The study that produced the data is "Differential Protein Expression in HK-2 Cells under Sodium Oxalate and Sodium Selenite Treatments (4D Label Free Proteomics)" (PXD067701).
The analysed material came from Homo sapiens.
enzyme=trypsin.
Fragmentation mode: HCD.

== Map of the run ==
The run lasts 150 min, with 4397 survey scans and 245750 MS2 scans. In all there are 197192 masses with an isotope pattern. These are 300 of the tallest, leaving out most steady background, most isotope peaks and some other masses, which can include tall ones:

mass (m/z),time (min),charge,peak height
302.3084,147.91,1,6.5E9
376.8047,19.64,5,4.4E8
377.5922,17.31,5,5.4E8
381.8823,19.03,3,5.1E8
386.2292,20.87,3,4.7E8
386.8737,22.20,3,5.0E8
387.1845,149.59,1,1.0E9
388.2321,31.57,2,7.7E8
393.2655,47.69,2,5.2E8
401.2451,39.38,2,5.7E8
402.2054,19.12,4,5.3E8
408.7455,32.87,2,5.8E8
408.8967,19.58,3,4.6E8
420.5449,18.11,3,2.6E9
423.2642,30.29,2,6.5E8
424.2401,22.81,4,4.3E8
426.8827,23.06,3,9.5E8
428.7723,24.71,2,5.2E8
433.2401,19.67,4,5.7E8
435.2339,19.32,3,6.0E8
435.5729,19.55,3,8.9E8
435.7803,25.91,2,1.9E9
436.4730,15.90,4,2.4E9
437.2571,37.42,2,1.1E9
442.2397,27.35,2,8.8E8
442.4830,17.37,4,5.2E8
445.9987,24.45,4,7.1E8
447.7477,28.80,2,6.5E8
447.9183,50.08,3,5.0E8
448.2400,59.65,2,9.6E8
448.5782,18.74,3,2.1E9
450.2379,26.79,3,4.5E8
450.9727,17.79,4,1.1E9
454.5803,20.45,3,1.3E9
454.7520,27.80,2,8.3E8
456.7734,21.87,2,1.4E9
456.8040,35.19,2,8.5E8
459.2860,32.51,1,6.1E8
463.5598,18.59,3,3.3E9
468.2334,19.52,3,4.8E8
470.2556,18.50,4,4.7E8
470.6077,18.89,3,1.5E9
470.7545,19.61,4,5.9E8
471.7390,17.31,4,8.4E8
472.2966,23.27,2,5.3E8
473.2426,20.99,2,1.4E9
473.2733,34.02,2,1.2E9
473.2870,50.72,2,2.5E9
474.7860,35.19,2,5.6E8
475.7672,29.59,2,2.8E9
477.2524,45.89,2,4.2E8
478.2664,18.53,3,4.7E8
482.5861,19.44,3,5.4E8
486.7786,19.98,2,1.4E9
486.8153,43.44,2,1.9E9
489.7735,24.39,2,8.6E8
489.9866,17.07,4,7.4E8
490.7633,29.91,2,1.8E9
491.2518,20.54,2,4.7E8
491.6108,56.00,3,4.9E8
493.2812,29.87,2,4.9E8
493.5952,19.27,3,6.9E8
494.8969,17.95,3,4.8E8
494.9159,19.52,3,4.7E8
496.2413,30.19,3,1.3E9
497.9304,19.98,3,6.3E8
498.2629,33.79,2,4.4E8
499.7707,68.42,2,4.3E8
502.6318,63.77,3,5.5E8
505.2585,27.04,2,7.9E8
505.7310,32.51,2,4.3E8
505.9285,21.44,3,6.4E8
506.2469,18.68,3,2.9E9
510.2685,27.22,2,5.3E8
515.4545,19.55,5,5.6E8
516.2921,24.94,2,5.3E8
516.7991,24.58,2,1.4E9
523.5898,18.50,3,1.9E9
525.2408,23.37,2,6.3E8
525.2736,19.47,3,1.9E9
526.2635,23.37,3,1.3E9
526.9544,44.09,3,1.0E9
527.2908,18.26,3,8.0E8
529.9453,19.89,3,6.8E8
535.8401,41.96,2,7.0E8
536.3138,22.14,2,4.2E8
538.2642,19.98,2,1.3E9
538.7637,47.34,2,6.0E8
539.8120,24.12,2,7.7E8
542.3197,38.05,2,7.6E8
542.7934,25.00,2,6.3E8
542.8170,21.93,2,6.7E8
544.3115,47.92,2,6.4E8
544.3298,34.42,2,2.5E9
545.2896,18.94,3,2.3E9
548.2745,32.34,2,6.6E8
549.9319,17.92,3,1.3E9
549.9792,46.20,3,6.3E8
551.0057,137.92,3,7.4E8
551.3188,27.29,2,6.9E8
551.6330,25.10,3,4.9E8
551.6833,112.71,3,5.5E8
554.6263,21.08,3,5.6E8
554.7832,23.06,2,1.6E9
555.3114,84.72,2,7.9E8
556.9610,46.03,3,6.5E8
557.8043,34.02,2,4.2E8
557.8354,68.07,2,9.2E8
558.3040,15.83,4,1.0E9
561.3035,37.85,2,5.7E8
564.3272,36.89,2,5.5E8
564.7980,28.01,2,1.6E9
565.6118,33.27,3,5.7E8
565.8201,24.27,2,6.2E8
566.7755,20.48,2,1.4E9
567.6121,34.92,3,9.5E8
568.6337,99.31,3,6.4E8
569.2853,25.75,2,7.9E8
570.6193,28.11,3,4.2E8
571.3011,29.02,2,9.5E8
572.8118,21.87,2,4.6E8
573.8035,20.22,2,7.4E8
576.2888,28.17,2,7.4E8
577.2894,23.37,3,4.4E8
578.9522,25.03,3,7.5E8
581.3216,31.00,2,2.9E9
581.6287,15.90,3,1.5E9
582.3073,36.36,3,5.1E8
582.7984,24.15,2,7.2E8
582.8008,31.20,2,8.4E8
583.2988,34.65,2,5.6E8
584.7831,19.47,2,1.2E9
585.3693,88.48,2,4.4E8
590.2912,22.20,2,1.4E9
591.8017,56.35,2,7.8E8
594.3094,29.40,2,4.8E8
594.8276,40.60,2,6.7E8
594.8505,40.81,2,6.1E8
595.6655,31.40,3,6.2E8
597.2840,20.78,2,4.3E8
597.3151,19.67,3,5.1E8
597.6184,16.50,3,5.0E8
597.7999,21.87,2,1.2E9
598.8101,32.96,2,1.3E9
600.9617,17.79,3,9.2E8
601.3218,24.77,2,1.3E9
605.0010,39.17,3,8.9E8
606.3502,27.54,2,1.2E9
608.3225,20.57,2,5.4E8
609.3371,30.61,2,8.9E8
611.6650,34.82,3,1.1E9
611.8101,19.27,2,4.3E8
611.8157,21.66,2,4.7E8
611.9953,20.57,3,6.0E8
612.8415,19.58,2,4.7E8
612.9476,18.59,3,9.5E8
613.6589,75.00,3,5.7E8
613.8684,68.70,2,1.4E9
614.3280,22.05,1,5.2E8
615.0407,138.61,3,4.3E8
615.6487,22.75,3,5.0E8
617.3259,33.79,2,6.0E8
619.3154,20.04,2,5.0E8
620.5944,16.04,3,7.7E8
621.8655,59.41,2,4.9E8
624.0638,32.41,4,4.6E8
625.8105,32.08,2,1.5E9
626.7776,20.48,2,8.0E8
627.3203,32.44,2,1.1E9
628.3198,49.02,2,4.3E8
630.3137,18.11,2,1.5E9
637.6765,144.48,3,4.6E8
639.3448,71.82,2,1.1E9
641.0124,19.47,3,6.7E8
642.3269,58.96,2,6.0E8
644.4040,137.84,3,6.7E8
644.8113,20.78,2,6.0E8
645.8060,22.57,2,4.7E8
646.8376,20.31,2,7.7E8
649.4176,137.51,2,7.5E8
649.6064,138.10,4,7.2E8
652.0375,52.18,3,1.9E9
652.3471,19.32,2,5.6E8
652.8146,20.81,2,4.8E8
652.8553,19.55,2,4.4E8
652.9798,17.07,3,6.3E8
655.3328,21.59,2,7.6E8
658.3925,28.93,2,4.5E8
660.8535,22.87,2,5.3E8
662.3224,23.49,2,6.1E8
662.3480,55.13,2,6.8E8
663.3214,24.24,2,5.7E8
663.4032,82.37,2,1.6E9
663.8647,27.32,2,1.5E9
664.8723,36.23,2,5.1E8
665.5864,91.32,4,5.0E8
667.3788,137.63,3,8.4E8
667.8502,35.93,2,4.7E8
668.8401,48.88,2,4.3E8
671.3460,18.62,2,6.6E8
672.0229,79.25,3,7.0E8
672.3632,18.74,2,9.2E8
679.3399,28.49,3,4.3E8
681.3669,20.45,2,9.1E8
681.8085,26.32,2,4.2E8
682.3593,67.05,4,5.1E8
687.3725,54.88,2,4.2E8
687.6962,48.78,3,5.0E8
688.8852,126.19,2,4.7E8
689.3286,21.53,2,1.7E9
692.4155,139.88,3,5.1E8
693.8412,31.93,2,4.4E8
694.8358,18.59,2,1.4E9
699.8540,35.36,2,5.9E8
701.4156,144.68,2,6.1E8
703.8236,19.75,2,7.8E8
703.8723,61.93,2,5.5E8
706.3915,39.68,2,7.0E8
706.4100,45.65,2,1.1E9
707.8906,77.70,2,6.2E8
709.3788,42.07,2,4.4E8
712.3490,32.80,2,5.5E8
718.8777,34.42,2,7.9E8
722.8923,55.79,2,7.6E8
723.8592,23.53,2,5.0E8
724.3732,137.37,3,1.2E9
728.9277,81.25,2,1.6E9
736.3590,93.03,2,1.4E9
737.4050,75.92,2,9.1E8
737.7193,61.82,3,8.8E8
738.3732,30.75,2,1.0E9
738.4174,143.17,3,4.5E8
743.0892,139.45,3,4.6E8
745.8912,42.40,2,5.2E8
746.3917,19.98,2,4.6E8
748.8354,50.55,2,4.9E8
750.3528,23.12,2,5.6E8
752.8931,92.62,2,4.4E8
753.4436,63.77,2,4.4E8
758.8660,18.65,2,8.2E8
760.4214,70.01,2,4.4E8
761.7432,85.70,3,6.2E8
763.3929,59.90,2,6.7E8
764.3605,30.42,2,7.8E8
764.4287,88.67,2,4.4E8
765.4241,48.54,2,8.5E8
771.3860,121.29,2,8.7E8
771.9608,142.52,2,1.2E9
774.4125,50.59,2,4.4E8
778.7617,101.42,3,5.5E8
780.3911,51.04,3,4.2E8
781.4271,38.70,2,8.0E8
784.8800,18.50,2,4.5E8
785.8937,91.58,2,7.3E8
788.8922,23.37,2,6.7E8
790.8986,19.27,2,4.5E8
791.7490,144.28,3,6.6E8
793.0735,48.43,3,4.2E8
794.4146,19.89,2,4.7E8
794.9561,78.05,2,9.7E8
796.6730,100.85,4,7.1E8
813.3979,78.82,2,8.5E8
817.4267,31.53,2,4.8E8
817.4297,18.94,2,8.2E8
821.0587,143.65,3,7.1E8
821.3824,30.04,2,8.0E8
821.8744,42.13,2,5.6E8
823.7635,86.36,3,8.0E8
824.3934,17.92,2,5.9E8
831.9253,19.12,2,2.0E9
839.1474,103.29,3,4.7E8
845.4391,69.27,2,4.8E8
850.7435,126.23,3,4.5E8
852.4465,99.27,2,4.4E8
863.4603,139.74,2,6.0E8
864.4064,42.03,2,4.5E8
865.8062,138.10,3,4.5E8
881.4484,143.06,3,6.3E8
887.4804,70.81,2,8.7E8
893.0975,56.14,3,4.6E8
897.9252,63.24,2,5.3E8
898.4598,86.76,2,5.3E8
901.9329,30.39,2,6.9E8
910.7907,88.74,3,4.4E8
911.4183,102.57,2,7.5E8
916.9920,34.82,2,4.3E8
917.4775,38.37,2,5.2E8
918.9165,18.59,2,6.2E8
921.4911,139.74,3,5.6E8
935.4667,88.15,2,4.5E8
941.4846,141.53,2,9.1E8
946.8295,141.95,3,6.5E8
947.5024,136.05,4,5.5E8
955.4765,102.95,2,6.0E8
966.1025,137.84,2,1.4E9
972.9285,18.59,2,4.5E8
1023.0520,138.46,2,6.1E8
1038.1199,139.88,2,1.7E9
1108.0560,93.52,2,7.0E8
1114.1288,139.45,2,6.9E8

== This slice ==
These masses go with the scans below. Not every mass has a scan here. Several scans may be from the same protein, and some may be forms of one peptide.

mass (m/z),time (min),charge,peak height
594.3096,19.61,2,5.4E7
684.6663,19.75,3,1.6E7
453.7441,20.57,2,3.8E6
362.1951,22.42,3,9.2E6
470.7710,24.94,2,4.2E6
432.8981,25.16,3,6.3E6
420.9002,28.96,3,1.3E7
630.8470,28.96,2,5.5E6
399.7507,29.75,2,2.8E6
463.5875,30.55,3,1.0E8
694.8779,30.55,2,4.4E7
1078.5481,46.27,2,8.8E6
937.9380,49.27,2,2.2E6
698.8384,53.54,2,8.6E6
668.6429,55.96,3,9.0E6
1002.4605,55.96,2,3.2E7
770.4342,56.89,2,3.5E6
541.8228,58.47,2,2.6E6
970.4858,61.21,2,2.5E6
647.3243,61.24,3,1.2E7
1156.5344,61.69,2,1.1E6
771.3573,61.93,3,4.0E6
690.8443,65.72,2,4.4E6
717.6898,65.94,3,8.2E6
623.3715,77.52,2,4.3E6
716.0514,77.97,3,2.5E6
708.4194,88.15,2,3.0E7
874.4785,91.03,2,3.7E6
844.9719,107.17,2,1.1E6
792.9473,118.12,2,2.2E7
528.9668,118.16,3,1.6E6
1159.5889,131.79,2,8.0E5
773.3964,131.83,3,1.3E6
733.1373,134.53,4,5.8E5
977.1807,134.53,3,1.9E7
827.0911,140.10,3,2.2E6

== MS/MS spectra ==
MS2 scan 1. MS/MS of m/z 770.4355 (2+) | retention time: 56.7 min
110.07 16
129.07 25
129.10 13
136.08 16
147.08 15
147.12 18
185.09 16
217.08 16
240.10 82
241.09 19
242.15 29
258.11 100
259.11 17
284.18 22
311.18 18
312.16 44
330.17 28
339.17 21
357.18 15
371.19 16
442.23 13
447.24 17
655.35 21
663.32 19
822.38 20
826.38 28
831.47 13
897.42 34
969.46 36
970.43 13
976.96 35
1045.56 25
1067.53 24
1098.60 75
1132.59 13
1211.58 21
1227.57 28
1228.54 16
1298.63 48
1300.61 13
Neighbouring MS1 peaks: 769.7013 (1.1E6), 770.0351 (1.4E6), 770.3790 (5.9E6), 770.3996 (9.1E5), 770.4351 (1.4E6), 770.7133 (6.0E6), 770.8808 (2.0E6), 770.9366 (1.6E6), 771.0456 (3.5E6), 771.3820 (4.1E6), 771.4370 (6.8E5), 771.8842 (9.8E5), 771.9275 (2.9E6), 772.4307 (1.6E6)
Putative peptide: IQEAPAVSEDLVIR [very low, 35%]
From: Isoform 2 of Torsin-1A-interacting protein 1 (TOR1AIP1, Q5JTV8-2), if the peptide is right
Marked peaks:
y10+: 1098.60
b2+: 242.15
b3+: 371.19
b4+: 442.23
y7+: 831.47

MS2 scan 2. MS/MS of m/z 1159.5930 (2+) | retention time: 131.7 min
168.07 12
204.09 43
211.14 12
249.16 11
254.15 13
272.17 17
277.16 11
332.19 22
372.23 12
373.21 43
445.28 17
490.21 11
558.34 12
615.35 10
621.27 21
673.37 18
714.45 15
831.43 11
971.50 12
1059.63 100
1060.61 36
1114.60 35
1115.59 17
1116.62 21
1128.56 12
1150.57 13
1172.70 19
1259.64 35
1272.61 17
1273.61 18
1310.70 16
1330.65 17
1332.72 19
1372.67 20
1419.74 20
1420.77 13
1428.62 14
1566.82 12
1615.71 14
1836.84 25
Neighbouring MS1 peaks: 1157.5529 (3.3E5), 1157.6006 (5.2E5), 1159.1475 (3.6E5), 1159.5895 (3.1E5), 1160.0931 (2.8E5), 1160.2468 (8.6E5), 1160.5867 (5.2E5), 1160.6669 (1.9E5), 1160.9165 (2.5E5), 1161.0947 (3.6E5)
Putative peptide: LPIGTPDYMAPEVLTVMNGDGK [low, 60%]
From: Citron Rho-interacting kinase (CIT, O14578), if the peptide is right
Marked peaks:
y12+: 1259.64
y17+: 1836.84
y6+: 621.27
precursor-H2O++: 1150.57
b2+: 211.14

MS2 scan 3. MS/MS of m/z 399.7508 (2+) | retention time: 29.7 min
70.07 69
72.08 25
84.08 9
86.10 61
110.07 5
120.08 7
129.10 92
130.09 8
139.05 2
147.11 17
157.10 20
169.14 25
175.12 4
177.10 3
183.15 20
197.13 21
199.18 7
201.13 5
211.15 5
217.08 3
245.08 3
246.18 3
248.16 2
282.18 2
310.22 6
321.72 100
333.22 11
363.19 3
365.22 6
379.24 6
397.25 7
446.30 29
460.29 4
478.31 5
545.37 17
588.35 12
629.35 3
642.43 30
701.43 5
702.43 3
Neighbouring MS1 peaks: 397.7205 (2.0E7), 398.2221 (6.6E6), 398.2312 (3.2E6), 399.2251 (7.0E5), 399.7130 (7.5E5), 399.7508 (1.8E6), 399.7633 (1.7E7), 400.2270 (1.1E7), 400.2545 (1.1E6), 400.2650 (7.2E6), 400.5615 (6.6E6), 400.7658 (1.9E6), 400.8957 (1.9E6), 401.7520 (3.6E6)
Putative peptide: PLQALTR [low, 60%]; else PLKQGGAK [very low, 5%]
Different peptides fit this precursor.
From: Lamina-associated polypeptide 2, isoforms beta/gamma (TMPO, P42167), if the peptide is right
Marked peaks (top candidate):
immonium P: 70.07
immonium L/I: 86.10
a2+: 183.15
y5+: 588.35
y6+: 701.43
b2+: 211.15
y1+: 175.12
y4+: 460.29

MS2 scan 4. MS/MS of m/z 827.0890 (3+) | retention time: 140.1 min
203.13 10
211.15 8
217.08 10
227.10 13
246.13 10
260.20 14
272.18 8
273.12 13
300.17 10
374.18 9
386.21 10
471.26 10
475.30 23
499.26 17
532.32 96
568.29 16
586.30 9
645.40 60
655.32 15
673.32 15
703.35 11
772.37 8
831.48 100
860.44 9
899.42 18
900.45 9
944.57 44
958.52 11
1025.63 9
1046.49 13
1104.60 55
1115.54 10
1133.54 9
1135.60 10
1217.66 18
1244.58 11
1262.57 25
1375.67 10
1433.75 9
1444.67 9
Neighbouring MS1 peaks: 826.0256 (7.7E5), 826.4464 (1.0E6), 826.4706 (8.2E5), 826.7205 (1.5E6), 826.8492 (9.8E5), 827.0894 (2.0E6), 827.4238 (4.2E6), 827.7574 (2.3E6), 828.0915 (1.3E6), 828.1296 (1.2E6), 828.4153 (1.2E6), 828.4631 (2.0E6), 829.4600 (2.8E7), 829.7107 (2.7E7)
Putative peptide: AAEGGLSSPEFSELC(cam)IWLGSQIK [high, 99%]
From: Protein FAM98B (FAM98B, Q52LJ0)
Marked peaks:
y7+: 831.48
y5+: 532.32
y6+: 645.40
y9+: 1104.60
y8+: 944.57
b13+: 1262.57
y4+: 475.30
b10+: 899.42
y10+: 1217.66
b6+: 499.26
b7-H2O+: 568.29
b8+: 673.32
b8-H2O+: 655.32
y2+: 260.20
b11+: 1046.49
int GSQ: 273.12
int PE: 227.10
a6+: 471.26
int IW: 300.17
int LGSQ: 386.21
b14+: 1375.67
int SE: 217.08
y12+: 1433.75
b7+: 586.30
b12+: 1133.54
int IW-CO: 272.18

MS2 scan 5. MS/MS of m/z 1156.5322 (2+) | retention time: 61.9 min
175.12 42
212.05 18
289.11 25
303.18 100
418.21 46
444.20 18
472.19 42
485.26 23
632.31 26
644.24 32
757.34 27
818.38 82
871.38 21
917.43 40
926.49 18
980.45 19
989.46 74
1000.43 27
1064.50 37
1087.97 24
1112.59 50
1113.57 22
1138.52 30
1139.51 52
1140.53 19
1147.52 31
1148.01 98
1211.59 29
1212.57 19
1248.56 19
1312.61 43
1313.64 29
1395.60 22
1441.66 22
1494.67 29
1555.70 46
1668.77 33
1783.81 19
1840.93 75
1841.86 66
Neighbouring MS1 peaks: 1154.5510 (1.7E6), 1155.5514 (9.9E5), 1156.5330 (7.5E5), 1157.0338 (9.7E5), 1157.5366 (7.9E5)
Putative peptide: NGYHGDLNETFFVGEVDDGAR [high, 99%]
From: Methionine aminopeptidase 1 (METAP1, P53582)
Marked peaks:
y3+: 303.18
precursor-NH3++: 1148.01
y8+: 818.38
y18++: 989.46
y14+: 1555.70
y4+: 418.21
y12+: 1312.61
y1+: 175.12
b4+: 472.19
y9+: 917.43
y10+: 1064.50
y15+: 1668.77
b6+: 644.24
precursor-H2O++: 1147.52
y11+: 1211.59
b13+: 1494.67
b9+: 1000.43
b7+: 757.34
y6+: 632.31
y13+: 1441.66
b12+: 1395.60
b8+: 871.38
y16+: 1783.81
y18-H2O++: 980.45
b11+: 1248.56
a4+: 444.20

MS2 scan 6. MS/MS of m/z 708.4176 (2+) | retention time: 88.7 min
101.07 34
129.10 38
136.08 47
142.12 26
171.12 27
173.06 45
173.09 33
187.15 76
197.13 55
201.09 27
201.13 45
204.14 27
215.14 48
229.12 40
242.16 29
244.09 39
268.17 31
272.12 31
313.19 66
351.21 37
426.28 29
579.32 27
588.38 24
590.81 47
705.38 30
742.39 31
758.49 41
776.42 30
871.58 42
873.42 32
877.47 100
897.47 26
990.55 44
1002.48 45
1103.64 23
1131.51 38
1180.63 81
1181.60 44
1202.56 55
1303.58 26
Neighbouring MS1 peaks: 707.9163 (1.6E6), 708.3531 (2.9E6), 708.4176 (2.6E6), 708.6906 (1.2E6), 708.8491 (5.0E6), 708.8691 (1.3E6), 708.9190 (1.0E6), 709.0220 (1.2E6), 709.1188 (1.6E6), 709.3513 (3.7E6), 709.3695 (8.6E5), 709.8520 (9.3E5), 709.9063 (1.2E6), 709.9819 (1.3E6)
Putative peptide: AIQLITAASLVC(cam)R [fairly high, 90%]
From: RuvB-like 2 (RUVBL2, Q9Y230)
Marked peaks:
y8+: 877.47
b3+: 313.19
y9+: 990.55
immonium Q: 101.07
y7+: 776.42
y6+: 705.38
b4+: 426.28
y10+: 1103.64

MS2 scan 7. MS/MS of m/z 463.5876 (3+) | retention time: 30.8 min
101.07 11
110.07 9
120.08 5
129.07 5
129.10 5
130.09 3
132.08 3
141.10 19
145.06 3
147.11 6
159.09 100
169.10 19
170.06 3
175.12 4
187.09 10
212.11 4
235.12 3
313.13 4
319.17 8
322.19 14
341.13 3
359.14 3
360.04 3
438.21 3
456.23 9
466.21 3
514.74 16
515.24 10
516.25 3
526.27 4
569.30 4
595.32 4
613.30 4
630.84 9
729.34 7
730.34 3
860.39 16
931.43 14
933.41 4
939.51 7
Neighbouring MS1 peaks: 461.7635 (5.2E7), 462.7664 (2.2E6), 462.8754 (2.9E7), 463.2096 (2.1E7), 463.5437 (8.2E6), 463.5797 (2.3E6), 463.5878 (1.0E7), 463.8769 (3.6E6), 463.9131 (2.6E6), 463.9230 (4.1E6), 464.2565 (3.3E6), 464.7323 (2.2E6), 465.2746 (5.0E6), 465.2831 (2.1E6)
Putative peptide: GAAGRPLELSDFR [fairly high, 90%]
From: Lamina-associated polypeptide 2, isoforms beta/gamma (TMPO, P42167)
Marked peaks:
y2+: 322.19
a2+: 101.07
y11++: 630.84
b2+: 129.07
immonium F: 120.08
y10++: 595.32
y1+: 175.12

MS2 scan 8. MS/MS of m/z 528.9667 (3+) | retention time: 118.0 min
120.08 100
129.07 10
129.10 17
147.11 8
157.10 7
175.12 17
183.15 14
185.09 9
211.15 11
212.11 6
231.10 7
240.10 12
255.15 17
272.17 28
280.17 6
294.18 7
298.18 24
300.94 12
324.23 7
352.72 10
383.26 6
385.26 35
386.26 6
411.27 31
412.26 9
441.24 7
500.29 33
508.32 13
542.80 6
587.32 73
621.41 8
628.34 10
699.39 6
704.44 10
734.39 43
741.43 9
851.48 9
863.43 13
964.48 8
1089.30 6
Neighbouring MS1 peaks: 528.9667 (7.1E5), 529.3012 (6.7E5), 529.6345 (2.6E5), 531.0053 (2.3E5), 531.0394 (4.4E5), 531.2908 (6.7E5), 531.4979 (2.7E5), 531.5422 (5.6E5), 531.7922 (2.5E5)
Putative peptide: SPILPITEFSDIPR [high, 99%]
From: Lamina-associated polypeptide 2, isoforms beta/gamma (TMPO, P42167)
Marked peaks:
immonium F: 120.08
y5+: 587.32
y6+: 734.39
y3+: 385.26
y4+: 500.29
b4+: 411.27
y2+: 272.17
b3+: 298.18
y2-NH3+: 255.15
y1+: 175.12
int PI-CO: 183.15
y7+: 863.43
b5+: 508.32
int PI: 211.15
b7-H2O+: 704.44
b2+: 185.09
b6+: 621.41
y8+: 964.48
int PIL: 324.23
a2+: 157.10
b3-H2O+: 280.17

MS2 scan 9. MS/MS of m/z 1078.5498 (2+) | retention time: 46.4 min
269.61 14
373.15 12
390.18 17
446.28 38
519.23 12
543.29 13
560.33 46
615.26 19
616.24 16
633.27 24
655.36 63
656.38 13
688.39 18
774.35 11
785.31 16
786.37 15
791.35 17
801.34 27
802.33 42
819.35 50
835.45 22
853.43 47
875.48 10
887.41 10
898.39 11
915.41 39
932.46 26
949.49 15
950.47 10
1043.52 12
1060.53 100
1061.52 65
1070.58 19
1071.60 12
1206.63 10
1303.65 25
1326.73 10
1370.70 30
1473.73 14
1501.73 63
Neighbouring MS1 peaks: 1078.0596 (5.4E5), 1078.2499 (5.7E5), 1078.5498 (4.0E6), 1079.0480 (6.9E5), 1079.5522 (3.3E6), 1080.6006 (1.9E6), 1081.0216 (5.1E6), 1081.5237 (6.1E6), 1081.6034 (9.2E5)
Putative peptide: GGRPNEIEPPPPEMPPWQK [low, 60%]
From: Protein FAM98B (FAM98B, Q52LJ0) (or a close relative), if the peptide is right
Marked peaks:
b14+: 1501.73
y5+: 655.36
b8+: 853.43
b13+: 1370.70
b9-H2O+: 932.46
y11+: 1303.65
a14+: 1473.73
b9+: 950.47
y10+: 1206.63

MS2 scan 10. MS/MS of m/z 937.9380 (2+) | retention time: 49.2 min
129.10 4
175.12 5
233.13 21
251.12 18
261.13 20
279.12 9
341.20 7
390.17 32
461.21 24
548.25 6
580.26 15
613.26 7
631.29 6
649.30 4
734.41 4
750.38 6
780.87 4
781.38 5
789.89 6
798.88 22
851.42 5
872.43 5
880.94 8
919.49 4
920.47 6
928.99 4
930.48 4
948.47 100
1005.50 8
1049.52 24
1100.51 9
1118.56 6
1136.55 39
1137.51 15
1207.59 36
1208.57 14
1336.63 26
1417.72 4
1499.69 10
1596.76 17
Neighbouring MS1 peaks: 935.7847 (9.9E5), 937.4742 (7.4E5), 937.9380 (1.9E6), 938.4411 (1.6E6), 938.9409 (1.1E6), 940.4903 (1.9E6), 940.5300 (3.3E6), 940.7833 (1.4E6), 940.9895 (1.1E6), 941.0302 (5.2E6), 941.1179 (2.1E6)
Putative peptide: MFPYEASTPTGISASC(cam)R [high, 99%]
From: Lamina-associated polypeptide 2, isoforms beta/gamma (TMPO, P42167)
Marked peaks:
y9+: 948.47
y11+: 1136.55
y12+: 1207.59
int PYE: 390.17
y13+: 1336.63
int PYEA: 461.21
y10+: 1049.52
y15++: 798.88
int PY-CO: 233.13
int PY: 261.13
a2+: 251.12
y15+: 1596.76
y5+: 580.26
y14+: 1499.69
b2+: 279.12
y7+: 750.38
y15-H2O++: 789.89
y8+: 851.42
y1+: 175.12

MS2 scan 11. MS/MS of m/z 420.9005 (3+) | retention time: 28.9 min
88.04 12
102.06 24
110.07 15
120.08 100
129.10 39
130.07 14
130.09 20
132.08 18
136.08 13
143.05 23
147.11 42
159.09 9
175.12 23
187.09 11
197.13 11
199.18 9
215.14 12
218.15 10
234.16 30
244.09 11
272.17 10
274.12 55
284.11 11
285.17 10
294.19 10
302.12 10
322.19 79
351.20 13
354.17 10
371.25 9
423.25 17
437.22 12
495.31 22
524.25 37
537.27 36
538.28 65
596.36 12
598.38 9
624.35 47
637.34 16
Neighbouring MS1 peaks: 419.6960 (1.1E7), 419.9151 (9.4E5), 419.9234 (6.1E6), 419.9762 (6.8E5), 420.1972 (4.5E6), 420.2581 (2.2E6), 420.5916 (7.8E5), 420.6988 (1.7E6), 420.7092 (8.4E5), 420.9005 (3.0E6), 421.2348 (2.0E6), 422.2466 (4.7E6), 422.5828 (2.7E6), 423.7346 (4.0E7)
Putative peptide: AGRPLELSDFR [high, 99%]
From: Lamina-associated polypeptide 2, isoforms beta/gamma (TMPO, P42167)
Marked peaks:
immonium F: 120.08
y2+: 322.19
b6+: 624.35
y4+: 524.25
immonium E: 102.06
y1+: 175.12
b5+: 495.31
y5+: 637.34
y3+: 437.22
immonium D: 88.04
a6+: 596.36
b3+: 285.17

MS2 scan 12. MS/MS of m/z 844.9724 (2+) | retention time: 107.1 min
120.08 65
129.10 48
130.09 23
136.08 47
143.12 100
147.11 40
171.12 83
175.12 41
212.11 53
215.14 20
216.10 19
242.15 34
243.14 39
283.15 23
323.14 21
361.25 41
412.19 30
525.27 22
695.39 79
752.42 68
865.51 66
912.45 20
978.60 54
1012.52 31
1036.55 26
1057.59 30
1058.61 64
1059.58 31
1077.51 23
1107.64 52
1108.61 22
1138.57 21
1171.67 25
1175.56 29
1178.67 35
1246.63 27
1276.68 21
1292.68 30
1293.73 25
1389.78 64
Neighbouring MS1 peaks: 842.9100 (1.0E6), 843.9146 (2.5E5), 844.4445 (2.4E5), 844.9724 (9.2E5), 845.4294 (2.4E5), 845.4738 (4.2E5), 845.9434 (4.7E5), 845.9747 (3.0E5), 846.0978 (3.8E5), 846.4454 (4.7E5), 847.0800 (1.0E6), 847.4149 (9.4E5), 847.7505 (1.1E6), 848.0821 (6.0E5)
Putative peptide: GIEPNAELIYEVTLK [high, 99%]
From: Peptidyl-prolyl cis-trans isomerase FKBP5 (FKBP5, Q13451)
Marked peaks:
a2+: 143.12
b2+: 171.12
y12++: 695.39
y6+: 752.42
y7+: 865.51
y12+: 1389.78
y8+: 978.60
int PN: 212.11
y9+: 1107.64
y1-H2O+: 129.10
immonium Y: 136.08
y3+: 361.25
y1+: 147.11
int IE: 243.14
y10+: 1178.67
int EPNA: 412.19
y1-NH3+: 130.09
int PNAEL: 525.27

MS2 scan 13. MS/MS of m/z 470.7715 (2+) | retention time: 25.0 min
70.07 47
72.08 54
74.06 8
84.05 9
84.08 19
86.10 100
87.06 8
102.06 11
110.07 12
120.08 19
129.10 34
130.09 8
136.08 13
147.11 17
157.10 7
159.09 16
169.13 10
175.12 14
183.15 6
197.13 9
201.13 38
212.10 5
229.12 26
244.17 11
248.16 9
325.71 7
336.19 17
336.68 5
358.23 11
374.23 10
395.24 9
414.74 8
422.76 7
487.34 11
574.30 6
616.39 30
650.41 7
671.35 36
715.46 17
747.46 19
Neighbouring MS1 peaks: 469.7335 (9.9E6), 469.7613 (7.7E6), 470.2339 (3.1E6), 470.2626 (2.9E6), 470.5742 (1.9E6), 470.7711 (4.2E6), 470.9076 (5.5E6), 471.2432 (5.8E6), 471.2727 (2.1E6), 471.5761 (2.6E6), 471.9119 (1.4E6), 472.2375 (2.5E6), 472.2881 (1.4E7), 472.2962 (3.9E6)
Putative peptide: GVIPNVEGR [low, 50%]
From: NADPH:adrenodoxin oxidoreductase, mitochondrial (FDXR, P22570), if the peptide is right
Marked peaks:
immonium L/I: 86.10
immonium V: 72.08
immonium P: 70.07
y6+: 671.35
a2+: 129.10
y1+: 175.12
immonium E: 102.06
immonium E-H2O: 84.05
immonium N: 87.06
b2+: 157.10
y5+: 574.30
int PN: 212.10

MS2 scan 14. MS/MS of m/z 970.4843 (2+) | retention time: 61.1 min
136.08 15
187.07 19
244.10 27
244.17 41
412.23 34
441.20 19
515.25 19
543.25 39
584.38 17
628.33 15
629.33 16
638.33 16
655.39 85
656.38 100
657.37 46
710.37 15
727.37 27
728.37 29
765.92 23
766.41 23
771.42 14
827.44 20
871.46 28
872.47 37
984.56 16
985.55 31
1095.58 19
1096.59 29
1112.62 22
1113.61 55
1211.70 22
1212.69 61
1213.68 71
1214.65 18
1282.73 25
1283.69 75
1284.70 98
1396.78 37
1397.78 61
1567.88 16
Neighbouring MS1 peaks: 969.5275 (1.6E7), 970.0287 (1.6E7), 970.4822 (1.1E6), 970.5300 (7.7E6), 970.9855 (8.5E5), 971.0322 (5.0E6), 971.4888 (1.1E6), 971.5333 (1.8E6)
Putative peptide: MDYPVEDAFC(cam)KPQLVK [low, 50%]
From: Retinoic acid-induced protein 3 (GPRC5A, Q8NFJ5), if the peptide is right
Marked peaks:
y13++: 765.92
y5+: 584.38
immonium Y: 136.08

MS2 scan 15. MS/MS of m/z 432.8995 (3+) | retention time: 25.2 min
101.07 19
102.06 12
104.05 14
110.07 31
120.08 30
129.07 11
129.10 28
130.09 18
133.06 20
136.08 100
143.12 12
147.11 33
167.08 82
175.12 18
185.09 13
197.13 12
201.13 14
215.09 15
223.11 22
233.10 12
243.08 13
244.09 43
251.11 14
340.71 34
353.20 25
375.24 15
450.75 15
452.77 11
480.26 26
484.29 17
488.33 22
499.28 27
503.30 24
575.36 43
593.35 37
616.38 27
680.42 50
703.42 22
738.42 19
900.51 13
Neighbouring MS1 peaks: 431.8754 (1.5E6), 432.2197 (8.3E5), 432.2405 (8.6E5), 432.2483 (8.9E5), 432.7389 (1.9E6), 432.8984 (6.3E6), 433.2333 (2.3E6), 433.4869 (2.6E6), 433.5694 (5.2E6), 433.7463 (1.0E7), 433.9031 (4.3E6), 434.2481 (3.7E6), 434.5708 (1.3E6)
Putative peptide: EMDQLPVHSIK [fairly high, 90%]
From: General transcription factor 3C polypeptide 4 (GTF3C4, Q9UKN8)
Marked peaks:
y6+: 680.42
y6++: 340.71
y1+: 147.11
immonium H: 110.07
y1-H2O+: 129.10
immonium Q: 101.07
y1-NH3+: 130.09
y4+: 484.29
immonium M: 104.05
b2-H2O+: 243.08
a2+: 233.10
a1+: 102.06
y8-NH3++: 452.77

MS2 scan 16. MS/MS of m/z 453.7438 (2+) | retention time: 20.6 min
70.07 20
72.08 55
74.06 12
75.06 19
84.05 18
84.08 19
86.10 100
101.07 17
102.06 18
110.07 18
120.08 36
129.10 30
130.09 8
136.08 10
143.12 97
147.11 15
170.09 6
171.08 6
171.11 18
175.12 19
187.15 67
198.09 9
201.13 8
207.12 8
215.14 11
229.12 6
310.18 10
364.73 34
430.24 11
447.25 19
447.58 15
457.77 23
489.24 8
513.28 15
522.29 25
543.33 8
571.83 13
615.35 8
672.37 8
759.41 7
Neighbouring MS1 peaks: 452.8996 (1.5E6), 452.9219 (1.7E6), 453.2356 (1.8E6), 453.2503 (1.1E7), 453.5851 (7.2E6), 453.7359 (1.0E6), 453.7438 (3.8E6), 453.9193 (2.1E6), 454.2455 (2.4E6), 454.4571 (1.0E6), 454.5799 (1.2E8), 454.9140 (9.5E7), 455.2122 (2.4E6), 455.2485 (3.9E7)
Putative peptide: FSELSAPR [fairly high, 90%]
From: Retinoic acid-induced protein 3 (GPRC5A, Q8NFJ5)
Marked peaks:
immonium L/I: 86.10
immonium F: 120.08
immonium P: 70.07
y1+: 175.12
immonium E-H2O: 84.05
immonium E: 102.06
y4+: 430.24
a2+: 207.12
y5+: 543.33
y6+: 672.37
y7+: 759.41

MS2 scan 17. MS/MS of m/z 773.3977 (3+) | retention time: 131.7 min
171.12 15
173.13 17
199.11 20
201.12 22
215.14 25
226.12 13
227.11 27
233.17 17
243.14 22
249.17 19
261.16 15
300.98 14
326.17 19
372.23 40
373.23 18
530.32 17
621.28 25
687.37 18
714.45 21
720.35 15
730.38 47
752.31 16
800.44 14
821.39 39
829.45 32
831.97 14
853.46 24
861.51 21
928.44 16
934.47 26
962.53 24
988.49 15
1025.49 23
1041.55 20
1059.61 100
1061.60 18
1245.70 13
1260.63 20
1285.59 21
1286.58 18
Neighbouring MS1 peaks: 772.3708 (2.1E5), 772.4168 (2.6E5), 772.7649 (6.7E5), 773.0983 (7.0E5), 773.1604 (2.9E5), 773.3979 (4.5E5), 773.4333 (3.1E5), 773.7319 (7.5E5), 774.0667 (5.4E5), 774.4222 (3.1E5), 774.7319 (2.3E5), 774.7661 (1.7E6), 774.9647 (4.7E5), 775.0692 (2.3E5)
Putative peptide: LPIGTPDYMAPEVLTVMNGDGK [low, 60%]
From: Citron Rho-interacting kinase (CIT, O14578), if the peptide is right
Marked peaks:
y8+: 821.39
y9+: 934.47
y7+: 720.35
b9+: 988.49

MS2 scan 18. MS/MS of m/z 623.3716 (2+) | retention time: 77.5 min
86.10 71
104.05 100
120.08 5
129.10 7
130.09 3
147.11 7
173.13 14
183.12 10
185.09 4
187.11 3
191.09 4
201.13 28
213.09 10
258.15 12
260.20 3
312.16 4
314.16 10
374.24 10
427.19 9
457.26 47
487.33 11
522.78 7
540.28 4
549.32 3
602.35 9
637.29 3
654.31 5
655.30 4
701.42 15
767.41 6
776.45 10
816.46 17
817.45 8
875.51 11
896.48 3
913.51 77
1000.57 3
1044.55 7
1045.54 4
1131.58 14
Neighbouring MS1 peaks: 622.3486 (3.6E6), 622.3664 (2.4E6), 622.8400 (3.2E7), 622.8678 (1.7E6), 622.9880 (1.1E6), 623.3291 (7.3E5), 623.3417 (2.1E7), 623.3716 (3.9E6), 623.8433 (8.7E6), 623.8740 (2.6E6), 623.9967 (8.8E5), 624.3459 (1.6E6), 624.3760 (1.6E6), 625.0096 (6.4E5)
Putative peptide: SGLIVGSAFGPIK [very low, 25%]; else VTGLSTREVRK [very low, 10%]
Different peptides fit this precursor.
From: General transcription factor 3C polypeptide 4 (GTF3C4, Q9UKN8), if the peptide is right
Marked peaks (top candidate):
immonium L/I: 86.10
b3+: 258.15
y9+: 875.51
y1+: 147.11
y1-H2O+: 129.10
immonium F: 120.08
y1-NH3+: 130.09
y2+: 260.20

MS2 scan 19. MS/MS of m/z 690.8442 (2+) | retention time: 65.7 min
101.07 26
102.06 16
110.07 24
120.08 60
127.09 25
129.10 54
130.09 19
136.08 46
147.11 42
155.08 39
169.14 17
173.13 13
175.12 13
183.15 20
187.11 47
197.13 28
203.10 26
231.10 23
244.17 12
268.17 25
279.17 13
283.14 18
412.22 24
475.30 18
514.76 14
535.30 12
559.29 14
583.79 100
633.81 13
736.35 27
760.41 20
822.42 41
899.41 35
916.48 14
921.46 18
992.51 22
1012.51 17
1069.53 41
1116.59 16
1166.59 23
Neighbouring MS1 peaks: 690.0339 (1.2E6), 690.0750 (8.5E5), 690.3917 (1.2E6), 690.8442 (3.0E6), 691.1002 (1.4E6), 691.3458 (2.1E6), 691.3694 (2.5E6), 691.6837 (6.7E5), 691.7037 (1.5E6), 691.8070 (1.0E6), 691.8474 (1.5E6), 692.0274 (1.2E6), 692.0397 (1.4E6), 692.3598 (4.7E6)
Putative peptide: DVPGLYC(cam)SGWVK [high, 99%]
From: NADPH:adrenodoxin oxidoreductase, mitochondrial (FDXR, P22570)
Marked peaks:
y10++: 583.79
y1-H2O+: 129.10
a2+: 187.11
immonium Y: 136.08
y1+: 147.11
y9+: 1069.53
y7+: 899.41
y6+: 736.35
int PGL: 268.17
y10+: 1166.59
y1-NH3+: 130.09
y8+: 1012.51
y5-NH3+: 559.29

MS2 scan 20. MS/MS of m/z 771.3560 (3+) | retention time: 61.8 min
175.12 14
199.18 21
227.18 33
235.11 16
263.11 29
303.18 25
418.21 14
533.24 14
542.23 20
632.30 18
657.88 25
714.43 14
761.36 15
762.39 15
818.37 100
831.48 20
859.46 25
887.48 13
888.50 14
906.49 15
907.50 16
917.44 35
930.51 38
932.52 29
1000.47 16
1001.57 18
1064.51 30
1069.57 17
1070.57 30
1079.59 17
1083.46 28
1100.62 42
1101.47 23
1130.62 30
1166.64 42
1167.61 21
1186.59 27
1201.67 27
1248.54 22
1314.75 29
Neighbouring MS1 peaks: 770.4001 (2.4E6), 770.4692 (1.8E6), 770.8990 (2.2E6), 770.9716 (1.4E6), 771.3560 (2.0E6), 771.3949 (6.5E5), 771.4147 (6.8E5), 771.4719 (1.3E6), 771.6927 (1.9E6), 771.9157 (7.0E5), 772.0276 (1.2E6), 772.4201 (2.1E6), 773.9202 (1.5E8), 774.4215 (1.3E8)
Same neutral mass as scan 5, in a different charge state and at about the same time. Shared peaks include scan 5's b11+, y1+, y3+, y4+, y6+, y8+, y9+ and y10+.
Putative peptide: NGYHGDLNETFFVGEVDDGAR [high, 99%]
From: Methionine aminopeptidase 1 (METAP1, P53582)
Marked peaks:
y8+: 818.37
y9+: 917.44
y10+: 1064.51
b10-H2O+: 1083.46
y3+: 303.18
b10+: 1101.47
b11+: 1248.54
b10-H2O++: 542.23
y6+: 632.30
y7+: 761.36
y1+: 175.12
y4+: 418.21
y5+: 533.24

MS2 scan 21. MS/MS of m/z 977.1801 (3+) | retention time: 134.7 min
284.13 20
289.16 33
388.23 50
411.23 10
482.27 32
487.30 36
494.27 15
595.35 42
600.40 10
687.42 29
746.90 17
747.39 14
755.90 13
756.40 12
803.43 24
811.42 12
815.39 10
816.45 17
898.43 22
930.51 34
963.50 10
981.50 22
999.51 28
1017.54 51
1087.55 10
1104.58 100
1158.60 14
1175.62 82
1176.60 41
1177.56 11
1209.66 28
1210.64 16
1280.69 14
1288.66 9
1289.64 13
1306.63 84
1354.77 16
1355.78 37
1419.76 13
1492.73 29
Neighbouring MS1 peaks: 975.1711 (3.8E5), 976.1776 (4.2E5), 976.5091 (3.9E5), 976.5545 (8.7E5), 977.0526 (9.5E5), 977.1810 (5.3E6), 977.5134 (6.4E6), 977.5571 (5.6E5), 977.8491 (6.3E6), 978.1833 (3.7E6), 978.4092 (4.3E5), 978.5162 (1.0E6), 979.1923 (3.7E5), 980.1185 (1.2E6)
Putative peptide: IDGPVISESTPIAETIMASSNESLVVNR [high, 99%]
From: Lamina-associated polypeptide 2, isoforms beta/gamma (TMPO, P42167)
Marked peaks:
y10+: 1104.58
y11+: 1175.62
y9+: 1017.54
y3+: 388.23
b6+: 595.35
y4+: 487.30
y8+: 930.51
y2+: 289.16
b5+: 482.27
y6+: 687.42
b12+: 1209.66
b10+: 999.51
b10-H2O+: 981.50
b13+: 1280.69
y11-NH3+: 1158.60
y12-NH3+: 1289.64
y13+: 1419.76
b8+: 811.42
int PIAE: 411.23
y10-NH3+: 1087.55
y12-H2O+: 1288.66

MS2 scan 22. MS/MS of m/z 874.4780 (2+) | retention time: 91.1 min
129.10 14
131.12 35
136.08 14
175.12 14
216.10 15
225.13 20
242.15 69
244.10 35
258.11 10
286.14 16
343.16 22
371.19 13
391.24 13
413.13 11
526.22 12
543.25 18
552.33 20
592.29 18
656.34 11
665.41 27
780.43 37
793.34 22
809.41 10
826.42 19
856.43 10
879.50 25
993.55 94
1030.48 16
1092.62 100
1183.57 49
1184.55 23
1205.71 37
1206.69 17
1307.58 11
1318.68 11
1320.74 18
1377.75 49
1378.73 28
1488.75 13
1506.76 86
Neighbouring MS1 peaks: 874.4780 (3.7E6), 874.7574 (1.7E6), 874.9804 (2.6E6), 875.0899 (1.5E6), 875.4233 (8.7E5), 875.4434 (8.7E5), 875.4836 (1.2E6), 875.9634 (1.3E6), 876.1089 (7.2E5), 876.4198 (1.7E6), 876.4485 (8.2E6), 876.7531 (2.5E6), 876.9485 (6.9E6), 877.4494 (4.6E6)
Putative peptide: LQEGDIVNVDITLYR [high, 99%]
From: Methionine aminopeptidase 1 (METAP1, P53582)
Marked peaks:
y9+: 1092.62
y8+: 993.55
b2+: 242.15
y12+: 1377.75
y10+: 1205.71
y6+: 780.43
y5+: 665.41
y7+: 879.50
b2-NH3+: 225.13
y4+: 552.33
y11+: 1320.74
b5+: 543.25
int GDI: 286.14
immonium Y: 136.08
y1+: 175.12
b3+: 371.19
b5-NH3+: 526.22
b6+: 656.34
y14-NH3++: 809.41
int QE: 258.11

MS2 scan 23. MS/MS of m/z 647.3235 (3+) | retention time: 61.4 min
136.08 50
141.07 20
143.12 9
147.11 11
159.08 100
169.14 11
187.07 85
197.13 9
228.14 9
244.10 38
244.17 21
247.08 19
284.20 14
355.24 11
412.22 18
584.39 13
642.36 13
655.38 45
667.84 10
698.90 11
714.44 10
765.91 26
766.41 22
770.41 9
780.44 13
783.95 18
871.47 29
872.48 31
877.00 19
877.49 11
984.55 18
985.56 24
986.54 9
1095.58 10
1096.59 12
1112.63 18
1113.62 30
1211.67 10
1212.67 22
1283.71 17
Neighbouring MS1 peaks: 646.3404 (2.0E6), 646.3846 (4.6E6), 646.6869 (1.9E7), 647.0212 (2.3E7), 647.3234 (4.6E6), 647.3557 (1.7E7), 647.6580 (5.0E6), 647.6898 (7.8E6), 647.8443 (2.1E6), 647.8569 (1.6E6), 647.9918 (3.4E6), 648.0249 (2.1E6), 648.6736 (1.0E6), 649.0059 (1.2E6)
Putative peptide: MDYPVEDAFC(cam)KPQLVK [medium, 75%]
From: Retinoic acid-induced protein 3 (GPRC5A, Q8NFJ5), if the peptide is right
Marked peaks:
immonium Y: 136.08
y13++: 765.91
y4++: 244.17
b2+: 247.08
y5+: 584.39
y1+: 147.11
y11++: 667.84

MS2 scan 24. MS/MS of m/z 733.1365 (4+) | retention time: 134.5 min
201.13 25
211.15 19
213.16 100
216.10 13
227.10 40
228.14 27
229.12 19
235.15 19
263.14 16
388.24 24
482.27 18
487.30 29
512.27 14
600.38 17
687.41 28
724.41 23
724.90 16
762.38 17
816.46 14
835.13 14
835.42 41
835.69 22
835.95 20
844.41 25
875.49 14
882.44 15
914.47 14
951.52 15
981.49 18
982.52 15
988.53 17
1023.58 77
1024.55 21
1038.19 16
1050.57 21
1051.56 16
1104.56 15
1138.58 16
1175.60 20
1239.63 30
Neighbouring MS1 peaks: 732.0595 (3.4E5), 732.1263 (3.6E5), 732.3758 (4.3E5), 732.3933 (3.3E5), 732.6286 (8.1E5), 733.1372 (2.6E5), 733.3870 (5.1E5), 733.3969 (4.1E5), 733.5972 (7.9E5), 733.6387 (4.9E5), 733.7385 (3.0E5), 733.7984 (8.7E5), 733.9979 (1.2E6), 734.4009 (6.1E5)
Same neutral mass as scan 21, in a different charge state and at about the same time. Shared peaks include that scan's b5+, y3+, y4+, y6+, y10+ and y11+.
Putative peptide: IDGPVISESTPIAETIMASSNESLVVNR [fairly high, 90%]
From: Lamina-associated polypeptide 2, isoforms beta/gamma (TMPO, P42167)
Marked peaks:
y4+: 487.30
y6+: 687.41
a2+: 201.13
y3+: 388.24
y11+: 1175.60
b2+: 229.12
b5+: 482.27
b10-H2O+: 981.49
y5+: 600.38
y10+: 1104.56
y7+: 816.46
int PIAET: 512.27

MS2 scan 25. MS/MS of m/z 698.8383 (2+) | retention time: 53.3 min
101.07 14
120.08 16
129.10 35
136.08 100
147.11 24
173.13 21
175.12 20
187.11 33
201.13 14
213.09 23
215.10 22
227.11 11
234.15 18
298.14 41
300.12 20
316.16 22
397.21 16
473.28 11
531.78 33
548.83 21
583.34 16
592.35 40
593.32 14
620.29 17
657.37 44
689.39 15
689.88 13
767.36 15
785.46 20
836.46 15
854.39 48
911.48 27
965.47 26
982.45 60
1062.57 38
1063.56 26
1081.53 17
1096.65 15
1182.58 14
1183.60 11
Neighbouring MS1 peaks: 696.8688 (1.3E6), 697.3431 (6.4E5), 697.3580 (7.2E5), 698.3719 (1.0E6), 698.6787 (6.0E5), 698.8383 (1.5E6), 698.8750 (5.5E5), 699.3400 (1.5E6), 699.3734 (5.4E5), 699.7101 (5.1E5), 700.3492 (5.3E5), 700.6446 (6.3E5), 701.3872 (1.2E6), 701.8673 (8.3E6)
Putative peptide: DVTVQSFGWSDR [high, 99%]
From: Protein FAM98B (FAM98B, Q52LJ0) (or a close relative)
Marked peaks:
y8+: 982.45
y7+: 854.39
b3-H2O+: 298.14
a2+: 187.11
b3+: 316.16
b2+: 215.10
y1+: 175.12
y5+: 620.29
y9+: 1081.53
immonium F: 120.08
b4-H2O+: 397.21
y6+: 767.36
immonium Q: 101.07
y10+: 1182.58

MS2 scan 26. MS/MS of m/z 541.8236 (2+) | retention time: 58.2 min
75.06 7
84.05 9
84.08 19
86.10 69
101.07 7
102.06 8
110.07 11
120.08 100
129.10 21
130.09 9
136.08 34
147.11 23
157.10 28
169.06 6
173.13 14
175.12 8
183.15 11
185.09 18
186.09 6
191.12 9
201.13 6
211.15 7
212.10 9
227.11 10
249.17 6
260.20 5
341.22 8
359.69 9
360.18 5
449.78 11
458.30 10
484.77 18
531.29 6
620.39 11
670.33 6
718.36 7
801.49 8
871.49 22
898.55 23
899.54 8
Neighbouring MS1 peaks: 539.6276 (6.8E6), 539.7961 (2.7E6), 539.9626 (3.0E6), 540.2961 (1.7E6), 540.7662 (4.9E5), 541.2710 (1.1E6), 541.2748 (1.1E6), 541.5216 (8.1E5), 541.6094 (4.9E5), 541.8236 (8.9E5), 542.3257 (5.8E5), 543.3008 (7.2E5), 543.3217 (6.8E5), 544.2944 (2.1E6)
Putative peptide: SPPPFVPTLK [high, 99%]
From: Citron Rho-interacting kinase (CIT, O14578)
Marked peaks:
immonium F: 120.08
immonium L/I: 86.10
a2+: 157.10
y8+: 898.55
y1+: 147.11
y1-H2O+: 129.10
immonium K-NH3: 84.08
b2+: 185.09
y8++: 449.78
y4+: 458.30
y1-NH3+: 130.09
y7+: 801.49
y2+: 260.20

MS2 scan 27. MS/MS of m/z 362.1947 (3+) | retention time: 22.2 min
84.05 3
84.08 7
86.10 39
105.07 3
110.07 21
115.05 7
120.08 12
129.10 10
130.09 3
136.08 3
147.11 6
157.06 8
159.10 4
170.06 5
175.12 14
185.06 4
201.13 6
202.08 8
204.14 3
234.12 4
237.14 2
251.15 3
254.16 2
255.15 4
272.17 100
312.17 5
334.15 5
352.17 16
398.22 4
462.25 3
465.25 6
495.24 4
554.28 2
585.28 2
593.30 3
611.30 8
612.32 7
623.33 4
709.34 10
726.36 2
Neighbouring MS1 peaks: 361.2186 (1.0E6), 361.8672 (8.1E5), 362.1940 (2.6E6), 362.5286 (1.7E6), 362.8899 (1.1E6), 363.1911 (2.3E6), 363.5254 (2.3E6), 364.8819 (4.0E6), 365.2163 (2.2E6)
Putative peptide: SNFLHVDPR [fairly high, 95%]
From: Lamina-associated polypeptide 2, isoforms beta/gamma (TMPO, P42167)
Marked peaks:
y2+: 272.17
immonium L/I: 86.10
immonium H: 110.07
int HVD: 352.17
y1+: 175.12
immonium F: 120.08
b2+: 202.08
int LHVD: 465.25
y5++: 312.17
y5+: 623.33
b2-NH3+: 185.06
int FLH: 398.22
y2-NH3+: 255.15
int LH: 251.15
int HV: 237.14
y2-H2O+: 254.16

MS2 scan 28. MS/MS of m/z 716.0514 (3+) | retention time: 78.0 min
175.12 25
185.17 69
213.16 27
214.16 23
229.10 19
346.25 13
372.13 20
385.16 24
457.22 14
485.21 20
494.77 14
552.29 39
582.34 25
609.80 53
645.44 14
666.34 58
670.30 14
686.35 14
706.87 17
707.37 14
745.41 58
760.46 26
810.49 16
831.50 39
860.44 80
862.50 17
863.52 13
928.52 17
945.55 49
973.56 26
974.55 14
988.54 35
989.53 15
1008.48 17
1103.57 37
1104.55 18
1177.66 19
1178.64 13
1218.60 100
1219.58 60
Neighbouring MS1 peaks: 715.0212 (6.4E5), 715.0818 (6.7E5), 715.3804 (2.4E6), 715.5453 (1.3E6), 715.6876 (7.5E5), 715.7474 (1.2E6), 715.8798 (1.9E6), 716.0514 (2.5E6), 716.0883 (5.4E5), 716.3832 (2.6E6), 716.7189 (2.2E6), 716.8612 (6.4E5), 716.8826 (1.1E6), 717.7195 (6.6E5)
Putative peptide: QIC(cam)VVGSGPAGFYTAQHLLK [low, 60%]
From: NADPH:adrenodoxin oxidoreductase, mitochondrial (FDXR, P22570), if the peptide is right
Marked peaks:
y8+: 973.56
b3-NH3+: 385.16
b11-H2O+: 1008.48
y7+: 810.49

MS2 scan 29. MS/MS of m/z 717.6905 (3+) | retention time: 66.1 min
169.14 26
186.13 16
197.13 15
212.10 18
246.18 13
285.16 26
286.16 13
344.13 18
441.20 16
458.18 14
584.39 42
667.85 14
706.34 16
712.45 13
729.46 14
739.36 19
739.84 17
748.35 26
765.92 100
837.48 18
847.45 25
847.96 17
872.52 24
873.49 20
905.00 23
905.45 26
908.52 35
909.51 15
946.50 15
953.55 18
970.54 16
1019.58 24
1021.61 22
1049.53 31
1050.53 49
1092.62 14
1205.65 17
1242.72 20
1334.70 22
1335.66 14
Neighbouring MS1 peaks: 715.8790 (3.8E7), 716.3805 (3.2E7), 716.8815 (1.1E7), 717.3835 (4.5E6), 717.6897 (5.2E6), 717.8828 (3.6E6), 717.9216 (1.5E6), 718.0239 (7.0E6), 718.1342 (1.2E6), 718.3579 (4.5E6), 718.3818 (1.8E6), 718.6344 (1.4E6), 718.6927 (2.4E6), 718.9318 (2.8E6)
Putative peptide: NPMDYPVEDAFC(cam)KPQLVK [high, 99%]
From: Retinoic acid-induced protein 3 (GPRC5A, Q8NFJ5)
Marked peaks:
y13++: 765.92
y5+: 584.39
y14++: 847.45
y7+: 872.52
y8+: 1019.58
y11+: 1334.70
b2+: 212.10
y10+: 1205.65
int PVED: 441.20
b4+: 458.18
y11++: 667.85
y2+: 246.18

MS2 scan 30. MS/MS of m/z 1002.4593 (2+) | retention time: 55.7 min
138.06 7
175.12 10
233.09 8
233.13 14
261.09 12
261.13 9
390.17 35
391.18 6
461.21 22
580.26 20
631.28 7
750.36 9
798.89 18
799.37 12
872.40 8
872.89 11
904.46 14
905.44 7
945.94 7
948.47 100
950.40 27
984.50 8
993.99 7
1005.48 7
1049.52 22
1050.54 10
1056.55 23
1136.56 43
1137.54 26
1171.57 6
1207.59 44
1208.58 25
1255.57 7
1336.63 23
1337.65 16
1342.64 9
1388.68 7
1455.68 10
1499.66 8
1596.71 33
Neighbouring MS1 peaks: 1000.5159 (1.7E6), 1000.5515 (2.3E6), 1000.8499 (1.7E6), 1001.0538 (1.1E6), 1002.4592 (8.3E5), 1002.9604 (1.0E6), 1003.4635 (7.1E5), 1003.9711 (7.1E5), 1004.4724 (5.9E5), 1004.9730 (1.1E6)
Compared with scan 10, the neutral mass is about 129.04 Da heavier. The peaks in common include that scan's y5+, y7+, y9+, y10+, y11+, y12+, y13+ and y15++.
Putative peptide: EMFPYEASTPTGISASC(cam)R [high, 99%]
From: Lamina-associated polypeptide 2, isoforms beta/gamma (TMPO, P42167)
Marked peaks:
y9+: 948.47
y12+: 1207.59
y11+: 1136.56
int PYE: 390.17
y15+: 1596.71
y13+: 1336.63
int PYEA: 461.21
y10+: 1049.52
y5+: 580.26
y15++: 798.89
b2+: 261.09
y1+: 175.12
y7+: 750.36
y14+: 1499.66
y16++: 872.40
a2+: 233.09

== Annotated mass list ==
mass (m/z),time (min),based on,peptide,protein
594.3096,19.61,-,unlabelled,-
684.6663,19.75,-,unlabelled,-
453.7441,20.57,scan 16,FSELSAPR,GPRC5A
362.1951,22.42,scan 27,SNFLHVDPR,TMPO
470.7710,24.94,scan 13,GVIPNVEGR (uncertain),"FDXR, if the peptide is right"
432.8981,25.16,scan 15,EMDQLPVHSIK,GTF3C4
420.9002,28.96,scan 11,AGRPLELSDFR,TMPO
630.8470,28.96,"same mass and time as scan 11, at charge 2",AGRPLELSDFR,TMPO
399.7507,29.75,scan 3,PLQALTR (uncertain),"TMPO, if the peptide is right"
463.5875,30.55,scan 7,GAAGRPLELSDFR,TMPO
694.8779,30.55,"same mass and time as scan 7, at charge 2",GAAGRPLELSDFR,TMPO
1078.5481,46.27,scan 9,GGRPNEIEPPPPEMPPWQK (uncertain),"FAM98B (or a close relative), if the peptide is right"
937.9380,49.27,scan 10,MFPYEASTPTGISASC(cam)R,TMPO
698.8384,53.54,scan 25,DVTVQSFGWSDR,FAM98B (or a close relative)
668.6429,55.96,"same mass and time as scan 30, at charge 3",EMFPYEASTPTGISASC(cam)R,TMPO
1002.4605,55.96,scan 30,EMFPYEASTPTGISASC(cam)R,TMPO
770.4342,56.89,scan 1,IQEAPAVSEDLVIR (only a guess),"TOR1AIP1, if the peptide is right"
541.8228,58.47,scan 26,SPPPFVPTLK,CIT
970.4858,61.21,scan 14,MDYPVEDAFC(cam)KPQLVK (uncertain),"GPRC5A, if the peptide is right"
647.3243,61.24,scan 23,MDYPVEDAFC(cam)KPQLVK (uncertain),"GPRC5A, if the peptide is right"
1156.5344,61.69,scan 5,NGYHGDLNETFFVGEVDDGAR,METAP1
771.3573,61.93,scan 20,NGYHGDLNETFFVGEVDDGAR,METAP1
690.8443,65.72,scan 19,DVPGLYC(cam)SGWVK,FDXR
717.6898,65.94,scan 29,NPMDYPVEDAFC(cam)KPQLVK,GPRC5A
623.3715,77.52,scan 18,SGLIVGSAFGPIK (only a guess),"GTF3C4, if the peptide is right"
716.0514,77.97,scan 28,QIC(cam)VVGSGPAGFYTAQHLLK (uncertain),"FDXR, if the peptide is right"
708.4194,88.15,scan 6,AIQLITAASLVC(cam)R,RUVBL2
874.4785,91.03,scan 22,LQEGDIVNVDITLYR,METAP1
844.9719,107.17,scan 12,GIEPNAELIYEVTLK,FKBP5
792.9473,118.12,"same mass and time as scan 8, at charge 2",SPILPITEFSDIPR,TMPO
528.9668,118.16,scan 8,SPILPITEFSDIPR,TMPO
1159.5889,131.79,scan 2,LPIGTPDYMAPEVLTVMNGDGK (uncertain),"CIT, if the peptide is right"
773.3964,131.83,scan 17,LPIGTPDYMAPEVLTVMNGDGK (uncertain),"CIT, if the peptide is right"
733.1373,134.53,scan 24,IDGPVISESTPIAETIMASSNESLVVNR,TMPO
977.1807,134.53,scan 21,IDGPVISESTPIAETIMASSNESLVVNR,TMPO
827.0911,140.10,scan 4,AAEGGLSSPEFSELC(cam)IWLGSQIK,FAM98B

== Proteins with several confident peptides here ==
- Scans 4 and 25: 2 peptides of Protein FAM98B (FAM98B, Q52LJ0). These scans cover residues 38-60 and 230-241 of its 433 residues. 1 of the peptides could also come from a close relative. Scan 9 may belong here too.
- Scans 5, 20 and 22: 2 peptides of Methionine aminopeptidase 1 (METAP1, P53582). These scans cover residues 211-246 of its 386 residues.
- Scans 7, 8, 10, 11, 21, 24, 27 and 30: 7 peptides of Lamina-associated polypeptide 2, isoforms beta/gamma (TMPO, P42167). These scans cover residues 270-297, 306-319, 347-364, 369-381 and 443-451 of its 454 residues. Scan 3 may belong here too.
- Scans 16 and 29: 2 peptides of Retinoic acid-induced protein 3 (GPRC5A, Q8NFJ5). These scans cover residues 165-172 and 273-290 of its 357 residues. Scans 14 and 23 may belong here too.